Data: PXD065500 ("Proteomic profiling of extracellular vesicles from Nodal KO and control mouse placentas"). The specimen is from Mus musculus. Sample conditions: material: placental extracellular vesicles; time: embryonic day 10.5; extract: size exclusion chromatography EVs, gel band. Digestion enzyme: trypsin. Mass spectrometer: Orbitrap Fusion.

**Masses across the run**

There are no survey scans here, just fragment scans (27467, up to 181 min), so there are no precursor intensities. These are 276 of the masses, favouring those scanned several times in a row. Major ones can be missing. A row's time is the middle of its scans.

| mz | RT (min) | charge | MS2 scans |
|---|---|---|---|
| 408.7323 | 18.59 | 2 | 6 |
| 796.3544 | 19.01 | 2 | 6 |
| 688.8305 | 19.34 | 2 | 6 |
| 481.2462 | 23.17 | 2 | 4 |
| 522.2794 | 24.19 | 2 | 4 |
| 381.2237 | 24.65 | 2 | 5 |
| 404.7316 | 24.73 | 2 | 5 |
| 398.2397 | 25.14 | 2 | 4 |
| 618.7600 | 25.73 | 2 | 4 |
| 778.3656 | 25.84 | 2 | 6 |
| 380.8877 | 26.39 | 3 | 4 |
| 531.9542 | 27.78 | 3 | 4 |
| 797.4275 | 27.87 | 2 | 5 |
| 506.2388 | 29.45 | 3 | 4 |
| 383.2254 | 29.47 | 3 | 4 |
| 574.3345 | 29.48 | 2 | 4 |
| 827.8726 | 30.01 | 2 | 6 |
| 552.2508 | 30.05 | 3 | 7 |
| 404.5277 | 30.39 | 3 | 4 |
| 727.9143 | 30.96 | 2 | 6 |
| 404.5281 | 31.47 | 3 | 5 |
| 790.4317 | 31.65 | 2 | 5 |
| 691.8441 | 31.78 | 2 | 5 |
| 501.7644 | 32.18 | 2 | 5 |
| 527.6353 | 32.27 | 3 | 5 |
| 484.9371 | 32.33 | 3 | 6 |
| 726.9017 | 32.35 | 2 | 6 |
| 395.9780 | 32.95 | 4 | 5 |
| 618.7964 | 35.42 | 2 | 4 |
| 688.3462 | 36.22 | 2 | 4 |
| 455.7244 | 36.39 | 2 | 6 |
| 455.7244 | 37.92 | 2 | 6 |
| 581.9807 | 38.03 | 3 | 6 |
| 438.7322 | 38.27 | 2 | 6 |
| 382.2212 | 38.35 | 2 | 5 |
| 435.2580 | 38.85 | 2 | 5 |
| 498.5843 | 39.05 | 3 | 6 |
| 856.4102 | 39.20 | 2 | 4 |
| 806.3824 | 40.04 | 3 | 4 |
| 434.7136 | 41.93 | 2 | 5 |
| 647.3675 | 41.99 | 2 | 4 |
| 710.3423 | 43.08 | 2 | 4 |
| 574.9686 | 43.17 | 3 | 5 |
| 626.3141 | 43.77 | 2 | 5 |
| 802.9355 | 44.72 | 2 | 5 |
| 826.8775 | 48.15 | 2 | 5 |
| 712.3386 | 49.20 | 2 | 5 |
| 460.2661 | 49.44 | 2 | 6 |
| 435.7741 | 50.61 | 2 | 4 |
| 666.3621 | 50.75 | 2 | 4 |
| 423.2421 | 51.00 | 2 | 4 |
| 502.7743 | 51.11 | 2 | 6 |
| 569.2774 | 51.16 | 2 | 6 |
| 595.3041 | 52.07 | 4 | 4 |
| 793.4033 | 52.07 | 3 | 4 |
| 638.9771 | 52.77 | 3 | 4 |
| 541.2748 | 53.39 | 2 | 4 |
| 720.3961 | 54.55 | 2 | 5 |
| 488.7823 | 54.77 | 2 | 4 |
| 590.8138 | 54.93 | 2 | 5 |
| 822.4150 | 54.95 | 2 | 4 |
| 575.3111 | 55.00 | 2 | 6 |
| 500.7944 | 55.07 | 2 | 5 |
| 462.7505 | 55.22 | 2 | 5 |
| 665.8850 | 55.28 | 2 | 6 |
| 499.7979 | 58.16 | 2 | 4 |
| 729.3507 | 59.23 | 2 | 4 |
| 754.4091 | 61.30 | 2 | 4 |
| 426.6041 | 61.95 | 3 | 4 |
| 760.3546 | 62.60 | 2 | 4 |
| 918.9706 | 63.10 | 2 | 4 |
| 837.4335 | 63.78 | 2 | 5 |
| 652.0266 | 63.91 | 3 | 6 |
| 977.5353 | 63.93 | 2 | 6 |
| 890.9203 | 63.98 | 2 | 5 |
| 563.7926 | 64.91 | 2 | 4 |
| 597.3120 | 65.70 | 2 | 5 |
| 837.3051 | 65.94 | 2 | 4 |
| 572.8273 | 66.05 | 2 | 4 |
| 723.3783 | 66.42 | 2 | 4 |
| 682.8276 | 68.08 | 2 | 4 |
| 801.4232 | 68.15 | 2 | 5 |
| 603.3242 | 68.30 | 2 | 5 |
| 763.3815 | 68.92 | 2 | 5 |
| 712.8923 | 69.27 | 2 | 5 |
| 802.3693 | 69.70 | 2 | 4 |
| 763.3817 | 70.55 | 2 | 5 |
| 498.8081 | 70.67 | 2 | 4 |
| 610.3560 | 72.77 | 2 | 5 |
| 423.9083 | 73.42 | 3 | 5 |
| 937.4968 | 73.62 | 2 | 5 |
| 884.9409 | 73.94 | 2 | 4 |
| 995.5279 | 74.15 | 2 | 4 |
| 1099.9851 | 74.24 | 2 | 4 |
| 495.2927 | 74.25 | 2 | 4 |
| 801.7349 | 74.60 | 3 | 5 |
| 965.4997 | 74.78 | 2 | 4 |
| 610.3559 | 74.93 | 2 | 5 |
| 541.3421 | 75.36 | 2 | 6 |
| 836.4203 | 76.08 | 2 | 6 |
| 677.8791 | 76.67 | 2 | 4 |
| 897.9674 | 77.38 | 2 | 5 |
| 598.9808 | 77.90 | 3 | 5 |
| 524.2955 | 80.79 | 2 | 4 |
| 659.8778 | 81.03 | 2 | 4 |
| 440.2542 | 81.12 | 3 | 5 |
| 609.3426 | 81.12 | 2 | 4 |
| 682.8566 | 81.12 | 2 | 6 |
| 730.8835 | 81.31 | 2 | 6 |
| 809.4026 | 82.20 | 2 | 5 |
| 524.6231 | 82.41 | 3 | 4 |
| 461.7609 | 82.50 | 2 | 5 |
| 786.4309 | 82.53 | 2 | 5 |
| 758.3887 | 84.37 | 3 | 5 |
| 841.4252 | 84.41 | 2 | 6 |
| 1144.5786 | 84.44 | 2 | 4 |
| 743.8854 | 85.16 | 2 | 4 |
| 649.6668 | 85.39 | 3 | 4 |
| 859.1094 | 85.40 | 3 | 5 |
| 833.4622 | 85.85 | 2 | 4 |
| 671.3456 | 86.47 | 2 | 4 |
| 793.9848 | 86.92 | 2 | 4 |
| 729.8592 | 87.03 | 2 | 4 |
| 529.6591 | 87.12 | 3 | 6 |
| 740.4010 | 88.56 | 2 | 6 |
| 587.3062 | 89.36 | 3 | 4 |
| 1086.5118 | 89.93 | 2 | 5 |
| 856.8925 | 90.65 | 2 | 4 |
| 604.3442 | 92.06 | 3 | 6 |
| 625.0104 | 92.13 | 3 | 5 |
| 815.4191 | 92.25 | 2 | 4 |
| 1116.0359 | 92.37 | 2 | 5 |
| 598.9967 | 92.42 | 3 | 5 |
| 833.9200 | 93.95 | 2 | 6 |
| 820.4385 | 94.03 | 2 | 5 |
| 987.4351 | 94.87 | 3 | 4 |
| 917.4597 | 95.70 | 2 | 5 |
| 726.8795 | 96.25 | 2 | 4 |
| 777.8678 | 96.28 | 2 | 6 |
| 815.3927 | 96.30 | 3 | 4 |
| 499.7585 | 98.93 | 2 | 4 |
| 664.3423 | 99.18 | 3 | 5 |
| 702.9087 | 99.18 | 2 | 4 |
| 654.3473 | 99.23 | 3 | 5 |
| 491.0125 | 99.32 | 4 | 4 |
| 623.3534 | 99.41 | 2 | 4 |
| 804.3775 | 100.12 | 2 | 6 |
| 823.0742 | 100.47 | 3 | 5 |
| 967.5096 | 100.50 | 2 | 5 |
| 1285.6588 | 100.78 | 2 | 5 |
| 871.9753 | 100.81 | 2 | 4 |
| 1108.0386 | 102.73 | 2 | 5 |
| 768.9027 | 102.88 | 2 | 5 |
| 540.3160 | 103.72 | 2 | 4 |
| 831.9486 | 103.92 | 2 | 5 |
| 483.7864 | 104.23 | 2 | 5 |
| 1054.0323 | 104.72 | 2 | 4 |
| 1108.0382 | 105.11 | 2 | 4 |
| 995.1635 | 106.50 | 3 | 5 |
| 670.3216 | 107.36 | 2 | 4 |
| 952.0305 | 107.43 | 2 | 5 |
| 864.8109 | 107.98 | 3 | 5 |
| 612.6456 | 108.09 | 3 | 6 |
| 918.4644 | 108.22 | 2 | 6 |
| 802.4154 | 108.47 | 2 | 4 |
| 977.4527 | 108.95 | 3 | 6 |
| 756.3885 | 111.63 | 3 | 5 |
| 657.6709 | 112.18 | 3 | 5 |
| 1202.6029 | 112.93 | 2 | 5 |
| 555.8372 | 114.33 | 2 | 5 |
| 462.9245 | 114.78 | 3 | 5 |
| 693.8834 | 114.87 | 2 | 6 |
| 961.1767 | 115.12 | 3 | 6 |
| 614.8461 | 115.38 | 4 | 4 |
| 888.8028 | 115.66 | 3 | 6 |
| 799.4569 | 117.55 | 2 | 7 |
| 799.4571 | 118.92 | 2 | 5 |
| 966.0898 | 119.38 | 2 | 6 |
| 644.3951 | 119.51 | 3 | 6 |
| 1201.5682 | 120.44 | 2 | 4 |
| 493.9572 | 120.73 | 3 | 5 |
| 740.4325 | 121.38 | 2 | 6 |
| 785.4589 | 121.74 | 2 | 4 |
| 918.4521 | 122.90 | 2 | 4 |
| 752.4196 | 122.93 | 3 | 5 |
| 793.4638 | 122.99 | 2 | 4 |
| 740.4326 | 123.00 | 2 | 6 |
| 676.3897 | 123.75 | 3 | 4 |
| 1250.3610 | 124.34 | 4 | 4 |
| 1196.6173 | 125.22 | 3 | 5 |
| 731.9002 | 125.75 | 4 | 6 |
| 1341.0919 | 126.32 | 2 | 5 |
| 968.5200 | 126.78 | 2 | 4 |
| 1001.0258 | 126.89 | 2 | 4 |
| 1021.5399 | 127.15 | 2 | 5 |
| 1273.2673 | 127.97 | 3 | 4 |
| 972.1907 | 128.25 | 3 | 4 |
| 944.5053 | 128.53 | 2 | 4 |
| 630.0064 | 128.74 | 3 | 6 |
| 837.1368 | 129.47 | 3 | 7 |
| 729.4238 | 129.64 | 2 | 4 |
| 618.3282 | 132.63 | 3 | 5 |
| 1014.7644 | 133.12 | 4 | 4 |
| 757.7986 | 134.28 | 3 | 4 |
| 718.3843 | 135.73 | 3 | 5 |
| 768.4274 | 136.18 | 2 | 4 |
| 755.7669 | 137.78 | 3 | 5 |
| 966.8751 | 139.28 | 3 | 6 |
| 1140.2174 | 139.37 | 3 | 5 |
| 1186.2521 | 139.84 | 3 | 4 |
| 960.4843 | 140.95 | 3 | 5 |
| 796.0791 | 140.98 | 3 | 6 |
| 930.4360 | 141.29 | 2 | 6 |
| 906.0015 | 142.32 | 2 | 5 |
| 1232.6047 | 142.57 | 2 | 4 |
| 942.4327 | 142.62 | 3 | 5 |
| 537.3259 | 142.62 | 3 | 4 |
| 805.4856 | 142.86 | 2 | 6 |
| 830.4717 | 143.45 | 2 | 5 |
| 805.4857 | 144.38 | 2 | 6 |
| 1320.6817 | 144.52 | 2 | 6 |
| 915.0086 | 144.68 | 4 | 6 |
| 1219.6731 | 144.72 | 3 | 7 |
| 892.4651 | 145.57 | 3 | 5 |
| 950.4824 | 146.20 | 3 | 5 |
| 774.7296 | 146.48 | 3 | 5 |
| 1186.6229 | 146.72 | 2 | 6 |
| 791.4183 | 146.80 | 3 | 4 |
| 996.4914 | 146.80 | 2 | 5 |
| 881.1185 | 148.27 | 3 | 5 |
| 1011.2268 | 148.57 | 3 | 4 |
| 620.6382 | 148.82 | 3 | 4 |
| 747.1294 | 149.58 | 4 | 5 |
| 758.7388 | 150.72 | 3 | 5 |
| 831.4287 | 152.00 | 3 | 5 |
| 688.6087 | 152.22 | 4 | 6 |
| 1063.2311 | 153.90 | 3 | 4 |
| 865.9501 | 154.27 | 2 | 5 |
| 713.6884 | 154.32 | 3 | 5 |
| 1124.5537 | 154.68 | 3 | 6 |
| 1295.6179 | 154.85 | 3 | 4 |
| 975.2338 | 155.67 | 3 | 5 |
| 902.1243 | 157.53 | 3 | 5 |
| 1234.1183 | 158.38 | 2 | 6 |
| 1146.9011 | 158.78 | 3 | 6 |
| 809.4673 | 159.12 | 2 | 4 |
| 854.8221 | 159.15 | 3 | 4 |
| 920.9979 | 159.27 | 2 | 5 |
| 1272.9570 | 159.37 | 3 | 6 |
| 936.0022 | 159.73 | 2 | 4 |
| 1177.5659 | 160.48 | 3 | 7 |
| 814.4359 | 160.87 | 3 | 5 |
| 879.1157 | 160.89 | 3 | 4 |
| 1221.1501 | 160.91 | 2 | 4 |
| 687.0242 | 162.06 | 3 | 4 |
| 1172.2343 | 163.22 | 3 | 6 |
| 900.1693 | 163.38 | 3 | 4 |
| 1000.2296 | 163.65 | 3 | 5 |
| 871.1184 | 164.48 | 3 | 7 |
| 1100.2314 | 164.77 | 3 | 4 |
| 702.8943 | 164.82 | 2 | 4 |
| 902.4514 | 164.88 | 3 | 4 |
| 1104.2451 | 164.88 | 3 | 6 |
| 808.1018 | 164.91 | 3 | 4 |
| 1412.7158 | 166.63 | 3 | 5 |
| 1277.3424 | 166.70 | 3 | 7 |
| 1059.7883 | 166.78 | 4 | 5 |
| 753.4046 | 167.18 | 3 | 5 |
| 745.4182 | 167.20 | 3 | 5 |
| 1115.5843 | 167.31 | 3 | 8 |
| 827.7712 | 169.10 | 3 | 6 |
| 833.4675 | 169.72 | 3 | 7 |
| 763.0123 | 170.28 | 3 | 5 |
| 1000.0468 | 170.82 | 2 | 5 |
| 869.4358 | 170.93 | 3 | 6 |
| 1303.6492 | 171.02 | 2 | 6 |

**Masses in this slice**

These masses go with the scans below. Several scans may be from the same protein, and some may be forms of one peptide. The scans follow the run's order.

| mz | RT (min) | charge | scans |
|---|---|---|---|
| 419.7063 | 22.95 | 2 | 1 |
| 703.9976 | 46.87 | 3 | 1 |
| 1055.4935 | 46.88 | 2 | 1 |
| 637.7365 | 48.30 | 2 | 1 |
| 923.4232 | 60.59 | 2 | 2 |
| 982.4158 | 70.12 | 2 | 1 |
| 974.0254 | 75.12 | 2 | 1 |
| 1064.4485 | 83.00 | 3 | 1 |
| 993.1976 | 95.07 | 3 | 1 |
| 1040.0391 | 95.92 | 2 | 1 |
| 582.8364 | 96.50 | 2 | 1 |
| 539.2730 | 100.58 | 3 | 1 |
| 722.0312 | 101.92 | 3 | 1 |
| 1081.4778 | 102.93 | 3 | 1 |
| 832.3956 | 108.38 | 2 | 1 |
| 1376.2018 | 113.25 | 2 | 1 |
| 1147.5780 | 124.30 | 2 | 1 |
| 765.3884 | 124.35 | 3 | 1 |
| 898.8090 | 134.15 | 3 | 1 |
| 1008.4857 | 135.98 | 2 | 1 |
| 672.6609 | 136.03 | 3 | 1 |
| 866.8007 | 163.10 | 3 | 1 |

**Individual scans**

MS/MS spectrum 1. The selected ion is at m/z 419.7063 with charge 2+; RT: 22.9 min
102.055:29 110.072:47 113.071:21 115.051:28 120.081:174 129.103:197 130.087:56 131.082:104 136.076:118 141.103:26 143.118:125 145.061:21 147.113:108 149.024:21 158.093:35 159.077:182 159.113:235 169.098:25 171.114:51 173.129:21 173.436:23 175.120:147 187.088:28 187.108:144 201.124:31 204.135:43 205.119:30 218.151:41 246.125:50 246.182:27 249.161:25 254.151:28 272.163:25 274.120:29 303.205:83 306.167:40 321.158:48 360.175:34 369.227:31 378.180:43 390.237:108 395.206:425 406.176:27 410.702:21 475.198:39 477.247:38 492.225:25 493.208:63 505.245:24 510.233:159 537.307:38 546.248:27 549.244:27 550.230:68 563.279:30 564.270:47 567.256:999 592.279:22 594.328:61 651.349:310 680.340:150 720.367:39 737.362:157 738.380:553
Annotated peaks: 175.120 y1, 395.206 y3, 510.233 y4, 567.256 y5, 680.340 y6, 737.362 y7, 159.077 b2, 272.163 b3, 158.093 y1-17, 321.158 y2-17, 378.180 y3-17, 492.225 y4-18, 493.208 y4-17, 550.230 y5-17, 254.151 b3-18, 131.082 a2, 410.702 precursor-18^2, 143.118 internal-GI-28, 171.114 internal-GI, 136.076 immonium Y
First choice: TGIGN[Deamidated]GYR (prob. 0.90)
Source protein: Plasminogen (Plg, P20918)

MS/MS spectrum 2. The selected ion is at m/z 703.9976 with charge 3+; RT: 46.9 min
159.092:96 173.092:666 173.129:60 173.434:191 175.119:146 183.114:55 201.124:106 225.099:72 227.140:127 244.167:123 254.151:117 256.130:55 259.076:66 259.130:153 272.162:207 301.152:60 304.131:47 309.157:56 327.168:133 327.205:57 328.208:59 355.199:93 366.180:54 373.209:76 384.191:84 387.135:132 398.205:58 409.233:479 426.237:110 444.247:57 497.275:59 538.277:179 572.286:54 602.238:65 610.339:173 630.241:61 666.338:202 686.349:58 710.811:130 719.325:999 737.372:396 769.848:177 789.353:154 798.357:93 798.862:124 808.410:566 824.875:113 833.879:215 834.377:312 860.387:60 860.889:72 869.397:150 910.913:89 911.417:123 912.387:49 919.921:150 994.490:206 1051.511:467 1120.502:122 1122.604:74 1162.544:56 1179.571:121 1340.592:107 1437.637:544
Annotated peaks: 175.119 y1, 409.233 y3, 538.277 y4, 666.338 y5, 737.372 y6, 808.410 y7, 994.490 y8, 1051.511 y9, 1179.571 y10, 1340.592 y11, 1437.637 y12, 719.325 y12^2, 769.848 y13^2, 798.357 y14^2, 833.879 y15^2, 869.397 y16^2, 919.921 y17^2, 173.092 b2, 272.162 b3, 373.209 b4, 444.247 b5, 1162.544 y10-17, 710.811 y12-17^2, 789.353 y14-18^2, 824.875 y15-18^2, 860.387 y16-18^2, 860.889 y16-17^2, 910.913 y17-18^2, 254.151 b3-18, 355.199 b4-18, 426.237 b5-18, 497.275 b6-18, 244.167 a3, 173.129 internal-VT-28, 183.114 internal-VT-18, 201.124 internal-VT, 256.130 internal-GTP, 259.076 internal-PC[+58.0055], 301.152 internal-TAAG, 327.168 internal-AGTP, 387.135 internal-PC[+58.0055]Q, 630.241 internal-PC[+58.0055]QGW, 159.092 immonium W, 798.862 y14^2 M+1, 834.377 y15^2 M+1, 911.417 y17-18^2 M+1
First choice: TAVTAAGTPC[+58.0055]QGWAAQEPHR (prob. 0.90)
Source protein: Plasminogen (Plg, P20918)

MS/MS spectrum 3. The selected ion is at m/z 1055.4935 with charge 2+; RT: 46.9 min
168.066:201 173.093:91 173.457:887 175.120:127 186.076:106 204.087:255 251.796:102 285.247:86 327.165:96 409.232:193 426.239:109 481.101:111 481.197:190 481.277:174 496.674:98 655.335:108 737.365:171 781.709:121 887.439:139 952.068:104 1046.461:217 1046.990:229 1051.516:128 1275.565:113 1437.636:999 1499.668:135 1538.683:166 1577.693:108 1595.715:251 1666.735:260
The same neutral mass as scan 2, at another charge and at about the same time. The peaks in common include that scan's b2, y1, y3, y6, y9 and y12.
Annotated peaks: 175.120 y1, 409.232 y3, 737.365 y6, 1051.516 y9, 1437.636 y12, 1538.683 y13, 1595.715 y14, 1666.735 y15, 173.093 b2, 1577.693 y14-18, 426.239 b5-18, 655.335 b8-18, 1046.990 precursor-17^2, 327.165 internal-AGTP
First choice: TAVTAAGTPC[+58.0055]QGWAAQEPHR (prob. 0.90)
Source protein: Plasminogen (Plg, P20918)

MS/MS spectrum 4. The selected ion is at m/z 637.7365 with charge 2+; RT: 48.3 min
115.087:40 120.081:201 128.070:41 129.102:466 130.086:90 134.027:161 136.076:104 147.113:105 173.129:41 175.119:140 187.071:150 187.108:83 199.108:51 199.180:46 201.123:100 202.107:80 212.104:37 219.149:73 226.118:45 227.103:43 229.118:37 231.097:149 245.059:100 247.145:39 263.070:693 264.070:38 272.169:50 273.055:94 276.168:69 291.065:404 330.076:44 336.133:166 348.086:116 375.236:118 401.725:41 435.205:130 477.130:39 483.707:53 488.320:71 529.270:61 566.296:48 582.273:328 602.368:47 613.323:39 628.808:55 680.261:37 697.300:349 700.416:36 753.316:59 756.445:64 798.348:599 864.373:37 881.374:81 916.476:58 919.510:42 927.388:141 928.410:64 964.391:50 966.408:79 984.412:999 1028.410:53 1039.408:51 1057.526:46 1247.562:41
Annotated peaks: 175.119 y1, 336.133 y2, 435.205 y3, 582.273 y4, 697.300 y5, 798.348 y6, 927.388 y7, 984.412 y8, 291.065 b2, 348.086 b3, 477.130 b4, 966.408 y8-18, 483.707 y8-18^2, 273.055 b2-18, 330.076 b3-18, 134.027 a1, 263.070 a2, 187.071 internal-EG, 219.149 internal-FV-28, 231.097 internal-ET, 247.145 internal-FV, 120.081 immonium F, 264.070 a2 M+1
First choice: C[+58.0055]EGETDFVC[+58.0055]R (prob. 0.90)
Source protein: Plasminogen (Plg, P20918)

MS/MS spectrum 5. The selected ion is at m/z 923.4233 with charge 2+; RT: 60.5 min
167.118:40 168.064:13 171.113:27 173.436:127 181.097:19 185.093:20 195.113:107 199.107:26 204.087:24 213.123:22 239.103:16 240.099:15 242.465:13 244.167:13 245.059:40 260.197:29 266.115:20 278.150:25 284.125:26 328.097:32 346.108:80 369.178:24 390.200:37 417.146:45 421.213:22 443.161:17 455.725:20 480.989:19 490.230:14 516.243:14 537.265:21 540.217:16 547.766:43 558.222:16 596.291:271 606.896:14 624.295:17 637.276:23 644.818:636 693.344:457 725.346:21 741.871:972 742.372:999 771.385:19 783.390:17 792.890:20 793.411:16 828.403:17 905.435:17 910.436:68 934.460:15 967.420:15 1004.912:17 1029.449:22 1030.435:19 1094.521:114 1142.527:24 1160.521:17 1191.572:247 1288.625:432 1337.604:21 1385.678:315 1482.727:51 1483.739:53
Annotated peaks: 260.197 y2, 421.213 y3, 910.436 y7, 1094.521 y9, 547.766 y9^2, 1191.572 y10, 596.291 y10^2, 1288.625 y11, 644.818 y11^2, 1385.678 y12, 693.344 y12^2, 1482.727 y13, 741.871 y13^2, 558.222 b5, 490.230 y8-18^2, 783.390 y14-18^2, 245.059 b2-18, 346.108 b3-18, 443.161 b4-18, 540.217 b5-18, 167.118 internal-PP-28, 171.113 internal-TP-28, 181.097 internal-TP-18, 185.093 internal-PS, 195.113 internal-PP, 199.107 internal-TP, 742.372 y13^2 M+1, 1483.739 y13 M+1
First choice: C[+58.0055]TTPPPPPSPTYQC[+58.0055]LK (prob. 0.90)
Source protein: Plasminogen (Plg, P20918)

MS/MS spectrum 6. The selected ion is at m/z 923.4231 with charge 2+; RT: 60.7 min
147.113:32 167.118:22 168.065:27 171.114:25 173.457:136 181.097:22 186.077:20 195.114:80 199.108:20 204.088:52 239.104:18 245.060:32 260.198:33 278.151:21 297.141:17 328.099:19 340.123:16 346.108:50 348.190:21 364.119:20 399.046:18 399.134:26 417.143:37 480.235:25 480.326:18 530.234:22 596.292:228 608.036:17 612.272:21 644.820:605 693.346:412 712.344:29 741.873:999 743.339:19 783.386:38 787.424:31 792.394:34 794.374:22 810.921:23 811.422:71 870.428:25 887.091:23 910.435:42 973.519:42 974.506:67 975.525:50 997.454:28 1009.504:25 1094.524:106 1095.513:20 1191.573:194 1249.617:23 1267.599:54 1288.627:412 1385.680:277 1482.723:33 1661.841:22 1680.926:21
Same precursor as scan 5 and at about the same time. Recurring here: scan 5's y10, y10^2, y11, y11^2, y12, y12^2, y13 and y13^2.
Annotated peaks: 147.113 y1, 260.198 y2, 712.344 y5, 910.435 y7, 1094.524 y9, 1191.573 y10, 596.292 y10^2, 1288.627 y11, 644.820 y11^2, 1385.680 y12, 693.346 y12^2, 1482.723 y13, 741.873 y13^2, 792.394 y14^2, 364.119 b3, 783.386 y14-18^2, 245.060 b2-18, 346.108 b3-18, 167.118 internal-PP-28, 171.114 internal-TP-28, 181.097 internal-TP-18, 195.114 internal-PP, 199.108 internal-TP, 1095.513 y9 M+1
First choice: C[+58.0055]TTPPPPPSPTYQC[+58.0055]LK (prob. 0.90)
Source protein: Plasminogen (Plg, P20918)

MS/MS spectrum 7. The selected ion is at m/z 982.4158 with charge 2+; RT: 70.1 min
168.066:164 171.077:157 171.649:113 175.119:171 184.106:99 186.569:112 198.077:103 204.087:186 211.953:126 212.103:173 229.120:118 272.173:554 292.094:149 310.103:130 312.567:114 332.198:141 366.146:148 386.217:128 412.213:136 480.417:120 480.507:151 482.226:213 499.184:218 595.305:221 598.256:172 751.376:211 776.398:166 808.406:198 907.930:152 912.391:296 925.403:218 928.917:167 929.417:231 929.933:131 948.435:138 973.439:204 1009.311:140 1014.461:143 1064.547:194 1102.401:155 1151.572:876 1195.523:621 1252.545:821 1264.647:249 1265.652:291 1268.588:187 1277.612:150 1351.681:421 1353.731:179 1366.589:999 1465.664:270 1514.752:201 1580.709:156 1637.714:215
Annotated peaks: 175.119 y1, 272.173 y2, 386.217 y3, 751.376 y6, 912.391 y7, 1195.523 y9, 1252.545 y10, 1366.589 y11, 1465.664 y12, 1580.709 y13, 1637.714 y14, 925.403 y16^2, 212.103 b2, 499.184 b5, 598.256 b6, 310.103 b3-17, 366.146 b4-18, 184.106 a2
First choice: NPDGDVNGPWC[+58.0055]YTTNPR (prob. 0.90)
Source protein: Plasminogen (Plg, P20918)

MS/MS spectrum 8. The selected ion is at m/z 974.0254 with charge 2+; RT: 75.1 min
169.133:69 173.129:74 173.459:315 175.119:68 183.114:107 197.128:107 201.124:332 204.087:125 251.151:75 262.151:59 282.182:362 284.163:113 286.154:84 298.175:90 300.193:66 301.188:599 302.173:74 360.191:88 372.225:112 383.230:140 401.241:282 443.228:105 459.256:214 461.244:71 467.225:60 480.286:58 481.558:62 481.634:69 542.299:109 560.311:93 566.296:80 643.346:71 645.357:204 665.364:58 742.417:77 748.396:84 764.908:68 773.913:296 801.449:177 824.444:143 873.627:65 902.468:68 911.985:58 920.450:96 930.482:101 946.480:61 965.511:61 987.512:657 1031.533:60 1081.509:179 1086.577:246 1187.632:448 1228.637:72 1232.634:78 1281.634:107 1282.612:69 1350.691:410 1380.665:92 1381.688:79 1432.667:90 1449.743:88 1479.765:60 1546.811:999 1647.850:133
Annotated peaks: 301.188 y3, 372.225 y4, 459.256 y5, 645.357 y7, 801.449 y9, 930.482 y10, 987.512 y11, 1086.577 y12, 1187.632 y13, 1350.691 y14, 1546.811 y16, 773.913 y16^2, 1647.850 y17, 824.444 y17^2, 201.124 b2, 300.193 b3, 401.241 b4, 284.163 y3-17, 764.908 y16-18^2, 183.114 b2-18, 282.182 b3-18, 383.230 b4-18, 480.286 b5-18, 742.417 b7-18, 173.129 a2, 965.511 precursor-17^2, 169.133 internal-PV-28, 197.128 internal-PV, 298.175 internal-VTP, 302.173 internal-TVT, 360.191 internal-PVY, 461.244 internal-TPVY, 560.311 internal-PVYTV
First choice: VTVTPVYTVGEGVSVSAPGK (prob. 0.99)
Source protein: Collagen alpha-1(XIV) chain (Col14a1, Q80X19)

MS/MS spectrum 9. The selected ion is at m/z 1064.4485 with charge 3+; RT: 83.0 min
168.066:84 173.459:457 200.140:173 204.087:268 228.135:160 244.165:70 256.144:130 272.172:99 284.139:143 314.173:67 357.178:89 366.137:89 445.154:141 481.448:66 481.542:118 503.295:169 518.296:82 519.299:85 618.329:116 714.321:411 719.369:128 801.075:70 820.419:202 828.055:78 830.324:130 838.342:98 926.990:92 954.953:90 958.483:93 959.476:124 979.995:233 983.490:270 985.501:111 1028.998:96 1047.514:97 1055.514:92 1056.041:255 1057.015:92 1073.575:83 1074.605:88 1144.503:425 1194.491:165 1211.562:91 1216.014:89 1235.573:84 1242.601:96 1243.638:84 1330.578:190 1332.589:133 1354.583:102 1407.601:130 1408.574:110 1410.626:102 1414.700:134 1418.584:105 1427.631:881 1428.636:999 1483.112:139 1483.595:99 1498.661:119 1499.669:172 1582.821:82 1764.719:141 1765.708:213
Annotated peaks: 503.295 y4, 618.329 y5, 719.369 y6, 820.419 y7, 983.490 y8, 1144.503 y9, 1330.578 y10, 1427.631 y11, 714.321 y11^2, 1498.661 y12, 228.135 b2, 357.178 b3, 1194.491 b9, 1764.719 b15, 838.342 b14-18^2, 200.140 a2, 445.154 internal-PWC[+58.0055], 1428.636 y11 M+1, 1499.669 y12 M+1, 1765.708 b15 M+1
First choice: NLEENYC[+58.0055]RNPDGETAPWC[+58.0055]YTTDSQLR (prob. 0.90)
Source protein: Plasminogen (Plg, P20918)

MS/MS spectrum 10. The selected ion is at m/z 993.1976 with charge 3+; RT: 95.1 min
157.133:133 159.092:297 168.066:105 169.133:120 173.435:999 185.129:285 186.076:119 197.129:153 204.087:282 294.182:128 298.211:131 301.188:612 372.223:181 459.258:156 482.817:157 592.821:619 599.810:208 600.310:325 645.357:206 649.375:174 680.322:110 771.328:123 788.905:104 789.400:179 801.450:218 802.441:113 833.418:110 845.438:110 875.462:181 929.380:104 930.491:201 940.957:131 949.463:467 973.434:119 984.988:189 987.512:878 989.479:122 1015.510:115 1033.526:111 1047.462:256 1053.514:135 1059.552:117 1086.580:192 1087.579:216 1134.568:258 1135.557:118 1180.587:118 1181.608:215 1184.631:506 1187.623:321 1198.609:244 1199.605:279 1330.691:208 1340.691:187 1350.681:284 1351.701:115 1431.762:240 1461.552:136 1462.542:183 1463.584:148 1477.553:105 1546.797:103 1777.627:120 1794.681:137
Against scan 8, the neutral mass is about 1030.53 Da heavier. The peaks in common include that scan's y7, y9, y10, y11, y12, y13, y14 and y16. Shifted by that mass: scan 8's b4 to 1431.762 (b13 here).
Annotated peaks: 301.188 y3, 372.223 y4, 459.258 y5, 645.357 y7, 801.450 y9, 930.491 y10, 987.512 y11, 1086.580 y12, 1187.623 y13, 1350.681 y14, 1546.797 y16, 1340.691 y26^2, 185.129 b2, 298.211 b3, 1431.762 b13, 157.133 a2, 802.441 y9 M+1, 1087.579 y12 M+1, 1351.701 y14 M+1
First choice: ALLPDTEYKVTVTPVYTVGEGVSVSAPGK (prob. 0.99)
Source protein: Collagen alpha-1(XIV) chain (Col14a1, Q80X19)

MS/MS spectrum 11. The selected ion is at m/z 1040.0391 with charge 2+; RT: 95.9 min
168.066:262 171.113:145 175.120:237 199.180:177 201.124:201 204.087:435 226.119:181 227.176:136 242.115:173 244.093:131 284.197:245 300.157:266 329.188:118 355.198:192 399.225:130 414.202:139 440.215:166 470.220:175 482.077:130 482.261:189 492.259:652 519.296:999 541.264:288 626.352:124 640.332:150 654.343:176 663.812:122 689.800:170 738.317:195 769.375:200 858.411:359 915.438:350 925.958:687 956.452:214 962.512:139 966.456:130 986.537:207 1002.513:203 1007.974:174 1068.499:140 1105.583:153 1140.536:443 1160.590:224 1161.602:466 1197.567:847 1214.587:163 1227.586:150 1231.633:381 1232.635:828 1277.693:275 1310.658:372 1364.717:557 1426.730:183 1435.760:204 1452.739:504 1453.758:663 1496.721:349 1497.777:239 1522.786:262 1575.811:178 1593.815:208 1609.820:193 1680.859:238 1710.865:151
Annotated peaks: 175.120 y1, 1277.693 y11, 1364.717 y12, 1435.760 y13, 1522.786 y14, 1593.815 y15, 1680.859 y16, 171.113 b2, 300.157 b3, 399.225 b4, 1002.513 b11, 1575.811 y15-18
First choice: AVEVSASASSLNSNDVFLLR (prob. 0.99)
Source protein: Advillin (Avil, O88398)

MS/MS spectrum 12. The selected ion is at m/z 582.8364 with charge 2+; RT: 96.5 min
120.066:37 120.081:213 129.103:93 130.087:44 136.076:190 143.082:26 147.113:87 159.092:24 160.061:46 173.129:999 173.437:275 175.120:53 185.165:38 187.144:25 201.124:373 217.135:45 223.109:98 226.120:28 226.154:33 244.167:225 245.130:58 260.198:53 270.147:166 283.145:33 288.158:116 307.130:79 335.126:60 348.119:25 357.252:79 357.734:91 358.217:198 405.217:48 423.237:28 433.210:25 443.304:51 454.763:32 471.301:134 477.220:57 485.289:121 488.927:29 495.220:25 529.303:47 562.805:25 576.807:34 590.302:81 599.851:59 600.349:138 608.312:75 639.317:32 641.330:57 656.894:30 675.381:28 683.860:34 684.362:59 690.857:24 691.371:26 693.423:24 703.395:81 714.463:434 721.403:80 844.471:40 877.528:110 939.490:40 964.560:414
Annotated peaks: 147.113 y1, 244.167 y2, 357.252 y3, 714.463 y6, 357.734 y6^2, 877.528 y7, 964.560 y8, 201.124 b2, 288.158 b3, 129.103 y1-18, 130.087 y1-17, 226.154 y2-18, 270.147 b3-18, 433.210 b4-18, 173.129 a2, 217.135 internal-PF-28, 245.130 internal-PF, 358.217 internal-PFL, 471.301 internal-PFLL, 495.220 internal-SYPF, 120.081 immonium F, 136.076 immonium Y
First choice: SLSYPFLLPK (prob. 0.99)
Source protein: Phospholipase D1 (Pld1, Q9Z280)

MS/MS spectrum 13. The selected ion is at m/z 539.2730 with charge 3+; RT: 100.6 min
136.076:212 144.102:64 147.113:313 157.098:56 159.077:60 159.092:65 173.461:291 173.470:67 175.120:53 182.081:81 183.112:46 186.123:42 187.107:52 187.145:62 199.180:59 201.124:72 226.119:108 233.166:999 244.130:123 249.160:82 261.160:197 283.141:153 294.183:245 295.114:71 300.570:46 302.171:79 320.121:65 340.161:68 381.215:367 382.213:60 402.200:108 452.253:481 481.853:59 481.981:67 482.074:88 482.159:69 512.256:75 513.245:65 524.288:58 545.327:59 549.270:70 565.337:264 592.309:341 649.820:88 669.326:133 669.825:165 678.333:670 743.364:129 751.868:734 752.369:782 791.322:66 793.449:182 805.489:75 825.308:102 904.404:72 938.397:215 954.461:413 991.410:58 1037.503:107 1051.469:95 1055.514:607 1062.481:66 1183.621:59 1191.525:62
Annotated peaks: 147.113 y1, 294.183 y2, 381.215 y3, 452.253 y4, 565.337 y5, 793.449 y7, 954.461 y8, 1055.514 y9, 592.309 y10^2, 649.820 y11^2, 678.333 y12^2, 751.868 y13^2, 261.160 b2, 938.397 b8, 1037.503 y9-18, 669.326 y12-18^2, 669.825 y12-17^2, 233.166 a2, 159.077 internal-AS, 244.130 internal-DK, 320.121 internal-FGD, 402.200 internal-GDKT, 382.213 y3 M+1, 752.369 y13^2 M+1
First choice: LFGDKTC[+58.0055]DLLASFK (prob. 0.90)
Source protein: Serpin B6 (Serpinb6, Q60854)

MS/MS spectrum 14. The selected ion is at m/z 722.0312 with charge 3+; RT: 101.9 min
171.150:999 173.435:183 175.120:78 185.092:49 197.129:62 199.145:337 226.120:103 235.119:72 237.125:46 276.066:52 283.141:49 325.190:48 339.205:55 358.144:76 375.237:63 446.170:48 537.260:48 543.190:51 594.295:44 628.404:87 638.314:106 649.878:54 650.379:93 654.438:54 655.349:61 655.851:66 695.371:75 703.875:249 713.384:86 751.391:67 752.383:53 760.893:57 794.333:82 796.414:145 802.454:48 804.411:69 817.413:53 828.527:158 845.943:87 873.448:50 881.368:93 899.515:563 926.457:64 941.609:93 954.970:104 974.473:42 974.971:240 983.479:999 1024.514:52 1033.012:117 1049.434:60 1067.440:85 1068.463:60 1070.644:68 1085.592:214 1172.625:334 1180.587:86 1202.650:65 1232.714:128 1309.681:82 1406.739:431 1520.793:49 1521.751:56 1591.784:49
Annotated peaks: 175.120 y1, 375.237 y3, 802.454 y6, 899.515 y7, 1085.592 y8, 1172.625 y9, 1309.681 y10, 655.349 y10^2, 1406.739 y11, 703.875 y11^2, 1520.793 y12, 760.893 y12^2, 796.414 y13^2, 845.943 y14^2, 926.457 y15^2, 954.970 y16^2, 983.479 y17^2, 1033.012 y18^2, 199.145 b2, 752.383 y12-17^2, 974.971 y17-17^2, 171.150 a2, 235.119 internal-PH, 276.066 internal-GGC[+58.0055], 283.141 internal-ANP, 446.170 internal-C[+58.0055]VAN, 655.851 y10^2 M+1
First choice: VVGGC[+58.0055]VANPHSWPWQISLR (prob. 0.90)
Source protein: Plasminogen (Plg, P20918)

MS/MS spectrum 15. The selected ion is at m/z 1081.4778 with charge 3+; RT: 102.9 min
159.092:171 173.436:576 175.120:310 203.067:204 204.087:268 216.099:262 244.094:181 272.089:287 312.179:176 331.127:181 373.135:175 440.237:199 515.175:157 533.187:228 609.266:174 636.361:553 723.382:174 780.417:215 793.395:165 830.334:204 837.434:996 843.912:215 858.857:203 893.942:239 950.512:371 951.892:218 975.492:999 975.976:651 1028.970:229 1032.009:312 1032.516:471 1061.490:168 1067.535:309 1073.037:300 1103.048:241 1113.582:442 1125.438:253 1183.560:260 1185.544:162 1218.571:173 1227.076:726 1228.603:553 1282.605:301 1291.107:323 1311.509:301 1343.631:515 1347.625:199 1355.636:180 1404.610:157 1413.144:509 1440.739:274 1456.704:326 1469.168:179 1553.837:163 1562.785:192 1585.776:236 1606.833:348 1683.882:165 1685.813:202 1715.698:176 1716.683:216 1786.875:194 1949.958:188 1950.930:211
Annotated peaks: 175.120 y1, 312.179 y2, 440.237 y3, 636.361 y5, 723.382 y6, 780.417 y7, 837.434 y8, 950.512 y9, 1113.582 y10, 1228.603 y11, 1343.631 y12, 1456.704 y13, 1685.813 y15, 1786.875 y16, 893.942 y16^2, 1949.958 y17, 975.492 y17^2, 1032.009 y18^2, 1067.535 y19^2, 1103.048 y20^2, 1183.560 y21^2, 1227.076 y22^2, 1291.107 y23^2, 1355.636 y24^2, 1413.144 y25^2, 203.067 b2, 533.187 b5, 1218.571 y22-17^2, 1282.605 y23-17^2, 1404.610 y25-17^2, 272.089 b3-18, 515.175 b5-18, 216.099 internal-SQ, 244.094 internal-QD, 331.127 internal-SQD, 373.135 internal-QDE, 1032.516 y18^2 M+1, 1950.930 y17 M+1
First choice: DSSQDEQSC[+58.0055]AAIYTTQLDDYLGGSPVQHR (prob. 0.90)
Source protein: Advillin (Avil, O88398)

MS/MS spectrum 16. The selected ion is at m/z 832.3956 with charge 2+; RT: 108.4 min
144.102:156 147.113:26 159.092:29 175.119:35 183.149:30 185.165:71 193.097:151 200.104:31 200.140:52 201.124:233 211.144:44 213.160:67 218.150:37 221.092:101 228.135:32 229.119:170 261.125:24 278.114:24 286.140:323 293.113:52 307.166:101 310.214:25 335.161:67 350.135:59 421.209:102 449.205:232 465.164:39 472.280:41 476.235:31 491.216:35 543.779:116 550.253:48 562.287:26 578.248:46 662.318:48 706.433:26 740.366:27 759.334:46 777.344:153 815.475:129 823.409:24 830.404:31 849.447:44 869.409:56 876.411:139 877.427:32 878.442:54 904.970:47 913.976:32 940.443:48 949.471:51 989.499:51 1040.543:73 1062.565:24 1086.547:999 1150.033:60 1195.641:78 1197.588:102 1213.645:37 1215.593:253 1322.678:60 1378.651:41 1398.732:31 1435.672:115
Annotated peaks: 147.113 y1, 218.150 y2, 476.235 y4, 662.318 y5, 777.344 y6, 876.411 y7, 989.499 y8, 1086.547 y9, 543.779 y9^2, 1215.593 y10, 1378.651 y11, 1435.672 y12, 229.119 b2, 286.140 b3, 449.205 b4, 578.248 b5, 200.140 y2-18, 759.334 y6-18, 1197.588 y10-18, 201.124 a2, 421.209 a4, 550.253 a5, 183.149 internal-PL-28, 185.165 internal-LV-28, 193.097 internal-GY-28, 211.144 internal-PL, 213.160 internal-LV, 221.092 internal-GY, 293.113 internal-YE, 310.214 internal-PLV, 350.135 internal-GYE, 740.366 internal-PLVN[Deamidated]WE, 159.092 immonium W, 877.427 y7 M+1
First choice: DLGYEPLVN[Deamidated]WEEAK (prob. 0.99)
Source protein: 3 beta-hydroxysteroid dehydrogenase/Delta 5-->4-isomerase type 1 (Hsd3b1, P24815)

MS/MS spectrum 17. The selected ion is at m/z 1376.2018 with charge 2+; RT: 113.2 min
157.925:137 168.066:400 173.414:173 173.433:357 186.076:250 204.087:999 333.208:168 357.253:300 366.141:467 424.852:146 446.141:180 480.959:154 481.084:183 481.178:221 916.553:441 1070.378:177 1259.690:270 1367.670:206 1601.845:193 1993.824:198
Annotated peaks: 357.253 y3, 916.553 y8, 1259.690 y11, 1601.845 y14, 1367.670 precursor-17^2
First choice: IVYTSADGTEINEVEVDPITTFPLK (prob. 0.60)
Source protein: Collagen alpha-1(XIV) chain (Col14a1, Q80X19), if the peptide is right

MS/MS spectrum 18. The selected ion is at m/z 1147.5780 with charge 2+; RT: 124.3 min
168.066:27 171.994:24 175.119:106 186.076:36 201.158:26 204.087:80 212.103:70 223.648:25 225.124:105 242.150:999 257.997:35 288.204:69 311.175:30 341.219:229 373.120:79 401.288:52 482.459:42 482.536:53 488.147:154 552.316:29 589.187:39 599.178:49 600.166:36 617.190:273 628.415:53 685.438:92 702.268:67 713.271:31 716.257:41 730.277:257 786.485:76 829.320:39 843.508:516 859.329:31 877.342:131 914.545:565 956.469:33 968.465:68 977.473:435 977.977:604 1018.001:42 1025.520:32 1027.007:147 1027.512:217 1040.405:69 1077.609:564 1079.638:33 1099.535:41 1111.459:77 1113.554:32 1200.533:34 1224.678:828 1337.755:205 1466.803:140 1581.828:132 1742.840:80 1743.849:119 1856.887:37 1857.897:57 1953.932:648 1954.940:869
Annotated peaks: 175.119 y1, 288.204 y2, 401.288 y3, 628.415 y5, 685.438 y6, 786.485 y7, 843.508 y8, 914.545 y9, 1077.609 y10, 1224.678 y11, 1337.755 y12, 1466.803 y13, 1581.828 y14, 1742.840 y15, 1856.887 y16, 1953.932 y17, 977.473 y17^2, 1027.007 y18^2, 242.150 b2, 341.219 b3, 552.316 b5, 968.465 y17-18^2, 1018.001 y18-18^2, 225.124 b2-17, 1200.533 b10-17, 212.103 internal-PN, 311.175 internal-VPN, 373.120 internal-PNC[+58.0055], 488.147 internal-PNC[+58.0055]D, 617.190 internal-PNC[+58.0055]DE, 730.277 internal-PNC[+58.0055]DEI, 977.977 y17^2 M+1, 1027.512 y18^2 M+1, 1743.849 y15 M+1, 1857.897 y16 M+1, 1954.940 y17 M+1
First choice: IQVPNC[+58.0055]DEIFYAGTGNLLLR (prob. 0.90)
Source protein: Coatomer subunit alpha (Copa, Q8CIE6)

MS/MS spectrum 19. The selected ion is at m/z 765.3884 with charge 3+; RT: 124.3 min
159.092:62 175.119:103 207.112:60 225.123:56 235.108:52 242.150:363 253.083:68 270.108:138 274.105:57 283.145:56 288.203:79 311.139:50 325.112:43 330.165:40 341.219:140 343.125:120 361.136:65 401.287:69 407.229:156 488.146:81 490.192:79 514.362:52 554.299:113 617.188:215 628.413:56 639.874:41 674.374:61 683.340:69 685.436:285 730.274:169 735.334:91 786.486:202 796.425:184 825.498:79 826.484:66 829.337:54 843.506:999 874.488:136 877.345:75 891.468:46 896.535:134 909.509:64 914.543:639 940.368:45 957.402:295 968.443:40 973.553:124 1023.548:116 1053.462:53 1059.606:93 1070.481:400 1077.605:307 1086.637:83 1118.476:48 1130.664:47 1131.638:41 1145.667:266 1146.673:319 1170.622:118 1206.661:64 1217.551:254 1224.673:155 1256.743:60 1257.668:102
The same neutral mass as scan 18, at another charge and at about the same time. The peaks in common include that scan's y3, y5, y6, y7, y8, y9, y10 and y11.
Annotated peaks: 175.119 y1, 288.203 y2, 401.287 y3, 628.413 y5, 685.436 y6, 786.486 y7, 843.506 y8, 914.543 y9, 1077.605 y10, 1224.673 y11, 242.150 b2, 341.219 b3, 957.402 b8, 1070.481 b9, 1217.551 b10, 825.498 y8-18, 826.484 y8-17, 896.535 y9-18, 1206.661 y11-18, 225.123 b2-17, 940.368 b8-17, 1053.462 b9-17, 207.112 internal-YA-28, 235.108 internal-YA, 283.145 internal-FY-28, 311.139 internal-FY, 488.146 internal-PNC[+58.0055]D, 617.188 internal-PNC[+58.0055]DE, 730.274 internal-PNC[+58.0055]DEI
First choice: IQVPNC[+58.0055]DEIFYAGTGNLLLR (prob. 0.90)
Source protein: Coatomer subunit alpha (Copa, Q8CIE6)

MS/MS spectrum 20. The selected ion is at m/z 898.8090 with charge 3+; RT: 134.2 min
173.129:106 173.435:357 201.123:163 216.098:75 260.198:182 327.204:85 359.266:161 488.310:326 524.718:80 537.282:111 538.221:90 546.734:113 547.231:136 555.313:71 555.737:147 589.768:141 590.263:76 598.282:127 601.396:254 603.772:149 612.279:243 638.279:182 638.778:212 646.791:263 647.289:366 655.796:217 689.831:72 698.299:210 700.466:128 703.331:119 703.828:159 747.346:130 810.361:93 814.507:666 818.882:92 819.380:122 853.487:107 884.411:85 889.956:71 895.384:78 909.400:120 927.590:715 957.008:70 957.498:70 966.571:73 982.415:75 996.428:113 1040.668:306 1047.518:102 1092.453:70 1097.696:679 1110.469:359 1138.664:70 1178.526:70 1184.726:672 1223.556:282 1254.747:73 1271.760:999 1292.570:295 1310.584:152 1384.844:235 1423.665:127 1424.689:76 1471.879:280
Annotated peaks: 260.198 y2, 359.266 y3, 488.310 y4, 601.396 y5, 700.466 y6, 814.507 y7, 927.590 y8, 1040.668 y9, 1097.696 y10, 1184.726 y11, 1271.760 y12, 1384.844 y13, 1471.879 y14, 216.098 b3, 537.282 b6, 698.299 b7, 909.400 b9, 996.428 b10, 1110.469 b11, 555.737 b11^2, 1223.556 b12, 612.279 b12^2, 1310.584 b13, 655.796 b13^2, 1423.665 b14, 1047.518 b21^2, 1092.453 b11-18, 546.734 b11-18^2, 603.772 b12-17^2, 1292.570 b13-18, 646.791 b13-18^2, 703.331 b14-18^2, 703.828 b14-17^2, 747.346 b15-17^2, 818.882 b17-18^2, 173.129 internal-SI-28, 201.123 internal-SI, 327.204 internal-LNV, 547.231 b11-18^2 M+1, 647.289 b13-18^2 M+1, 819.380 b17-18^2 M+1, 1424.689 b14 M+1
First choice: GASIAHC[+58.0055]PNSNLSLSSGLLNVLEVLK (prob. 0.90)
Source protein: Guanine deaminase (Gda, Q9R111)

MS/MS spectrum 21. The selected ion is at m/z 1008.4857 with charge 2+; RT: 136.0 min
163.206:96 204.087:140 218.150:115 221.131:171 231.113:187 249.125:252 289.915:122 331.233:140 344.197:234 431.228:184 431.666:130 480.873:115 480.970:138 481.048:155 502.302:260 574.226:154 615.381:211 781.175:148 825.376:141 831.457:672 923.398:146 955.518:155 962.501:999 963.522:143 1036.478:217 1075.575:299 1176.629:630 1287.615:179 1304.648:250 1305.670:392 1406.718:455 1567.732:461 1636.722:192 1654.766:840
Annotated peaks: 218.150 y2, 331.233 y3, 502.302 y5, 615.381 y6, 831.457 y8, 962.501 y9, 1075.575 y10, 1176.629 y11, 1305.670 y12, 1406.718 y13, 1567.732 y14, 1654.766 y15, 249.125 b2, 231.113 b2-18, 344.197 b3-18, 431.228 b4-18, 221.131 a2
First choice: FTLSC[+58.0055]TETLMSELGNIAK (prob. 0.90)
Source protein: Guanine deaminase (Gda, Q9R111)

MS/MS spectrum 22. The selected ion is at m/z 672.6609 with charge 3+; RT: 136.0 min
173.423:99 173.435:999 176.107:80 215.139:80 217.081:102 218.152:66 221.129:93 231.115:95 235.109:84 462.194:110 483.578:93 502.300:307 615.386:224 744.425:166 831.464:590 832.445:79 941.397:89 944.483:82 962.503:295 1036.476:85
Same neutral mass as scan 21, in a different charge state and at about the same time. Recurring here: that scan's y2, y5, y6, y8 and y9.
Annotated peaks: 218.152 y2, 502.300 y5, 615.386 y6, 744.425 y7, 831.464 y8, 962.503 y9, 941.397 b8, 944.483 y9-18, 231.115 b2-18, 1036.476 b9-18, 221.129 a2, 215.139 internal-TL, 217.081 internal-SE
First choice: FTLSC[+58.0055]TETLMSELGNIAK (prob. 0.90)
Source protein: Guanine deaminase (Gda, Q9R111)

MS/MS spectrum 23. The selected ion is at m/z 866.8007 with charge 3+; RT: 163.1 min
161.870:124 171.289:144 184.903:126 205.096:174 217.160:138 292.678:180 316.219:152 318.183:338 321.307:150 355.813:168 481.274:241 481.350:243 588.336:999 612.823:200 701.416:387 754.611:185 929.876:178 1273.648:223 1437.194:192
Annotated peaks: 588.336 y6, 701.416 y7, 1273.648 y12, 205.096 b2, 318.183 b3
First choice: GFLVQFPLYFLSEENLLPSVGTK (prob. 0.60)
Source protein: Phospholipase D1 (Pld1, Q9Z280), if the peptide is right

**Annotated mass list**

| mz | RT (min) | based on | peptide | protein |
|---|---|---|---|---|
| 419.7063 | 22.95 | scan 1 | TGIGN[Deamidated]GYR | Plg |
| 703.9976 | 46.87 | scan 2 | TAVTAAGTPC[+58.0055]QGWAAQEPHR | Plg |
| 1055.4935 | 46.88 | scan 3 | TAVTAAGTPC[+58.0055]QGWAAQEPHR | Plg |
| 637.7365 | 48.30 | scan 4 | C[+58.0055]EGETDFVC[+58.0055]R | Plg |
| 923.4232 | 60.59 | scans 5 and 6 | C[+58.0055]TTPPPPPSPTYQC[+58.0055]LK | Plg |
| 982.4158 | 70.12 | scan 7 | NPDGDVNGPWC[+58.0055]YTTNPR | Plg |
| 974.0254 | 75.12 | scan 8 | VTVTPVYTVGEGVSVSAPGK | Col14a1 |
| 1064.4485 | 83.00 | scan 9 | NLEENYC[+58.0055]RNPDGETAPWC[+58.0055]YTTDSQLR | Plg |
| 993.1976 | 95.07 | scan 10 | ALLPDTEYKVTVTPVYTVGEGVSVSAPGK | Col14a1 |
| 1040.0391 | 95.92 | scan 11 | AVEVSASASSLNSNDVFLLR | Avil |
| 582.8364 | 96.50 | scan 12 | SLSYPFLLPK | Pld1 |
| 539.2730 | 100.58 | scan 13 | LFGDKTC[+58.0055]DLLASFK | Serpinb6 |
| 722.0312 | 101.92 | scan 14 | VVGGC[+58.0055]VANPHSWPWQISLR | Plg |
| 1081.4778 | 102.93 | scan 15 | DSSQDEQSC[+58.0055]AAIYTTQLDDYLGGSPVQHR | Avil |
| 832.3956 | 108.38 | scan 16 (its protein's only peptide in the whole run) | DLGYEPLVN[Deamidated]WEEAK | Hsd3b1 (rests on one peptide) |
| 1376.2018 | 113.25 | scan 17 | IVYTSADGTEINEVEVDPITTFPLK (uncertain) | Col14a1, if the peptide is right |
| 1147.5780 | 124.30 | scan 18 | IQVPNC[+58.0055]DEIFYAGTGNLLLR | Copa |
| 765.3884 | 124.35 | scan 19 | IQVPNC[+58.0055]DEIFYAGTGNLLLR | Copa |
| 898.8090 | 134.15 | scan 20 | GASIAHC[+58.0055]PNSNLSLSSGLLNVLEVLK | Gda |
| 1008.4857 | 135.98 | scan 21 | FTLSC[+58.0055]TETLMSELGNIAK | Gda |
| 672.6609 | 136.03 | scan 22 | FTLSC[+58.0055]TETLMSELGNIAK | Gda |
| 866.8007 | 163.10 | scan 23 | GFLVQFPLYFLSEENLLPSVGTK (uncertain) | Pld1, if the peptide is right |

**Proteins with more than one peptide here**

- Scans 1, 2, 3, 4, 5, 6, 7, 9 and 14: 7 peptides of Plasminogen (Plg, P20918). These scans cover residues 53-62, 105-112, 262-277, 318-343, 493-512, 533-549 and 582-600 of its 812 residues.
- Scans 8 and 10: 2 peptides of Collagen alpha-1(XIV) chain (Col14a1, Q80X19). These scans cover residues 798-826 of its 1797 residues. Scan 17 may belong here too.
- Scans 11 and 15: 2 peptides of Advillin (Avil, O88398). These scans cover residues 66-94 and 527-546 of its 819 residues.
- Scans 20, 21 and 22: 2 peptides of Guanine deaminase (Gda, Q9R111). These scans cover residues 214-231 and 295-320 of its 454 residues.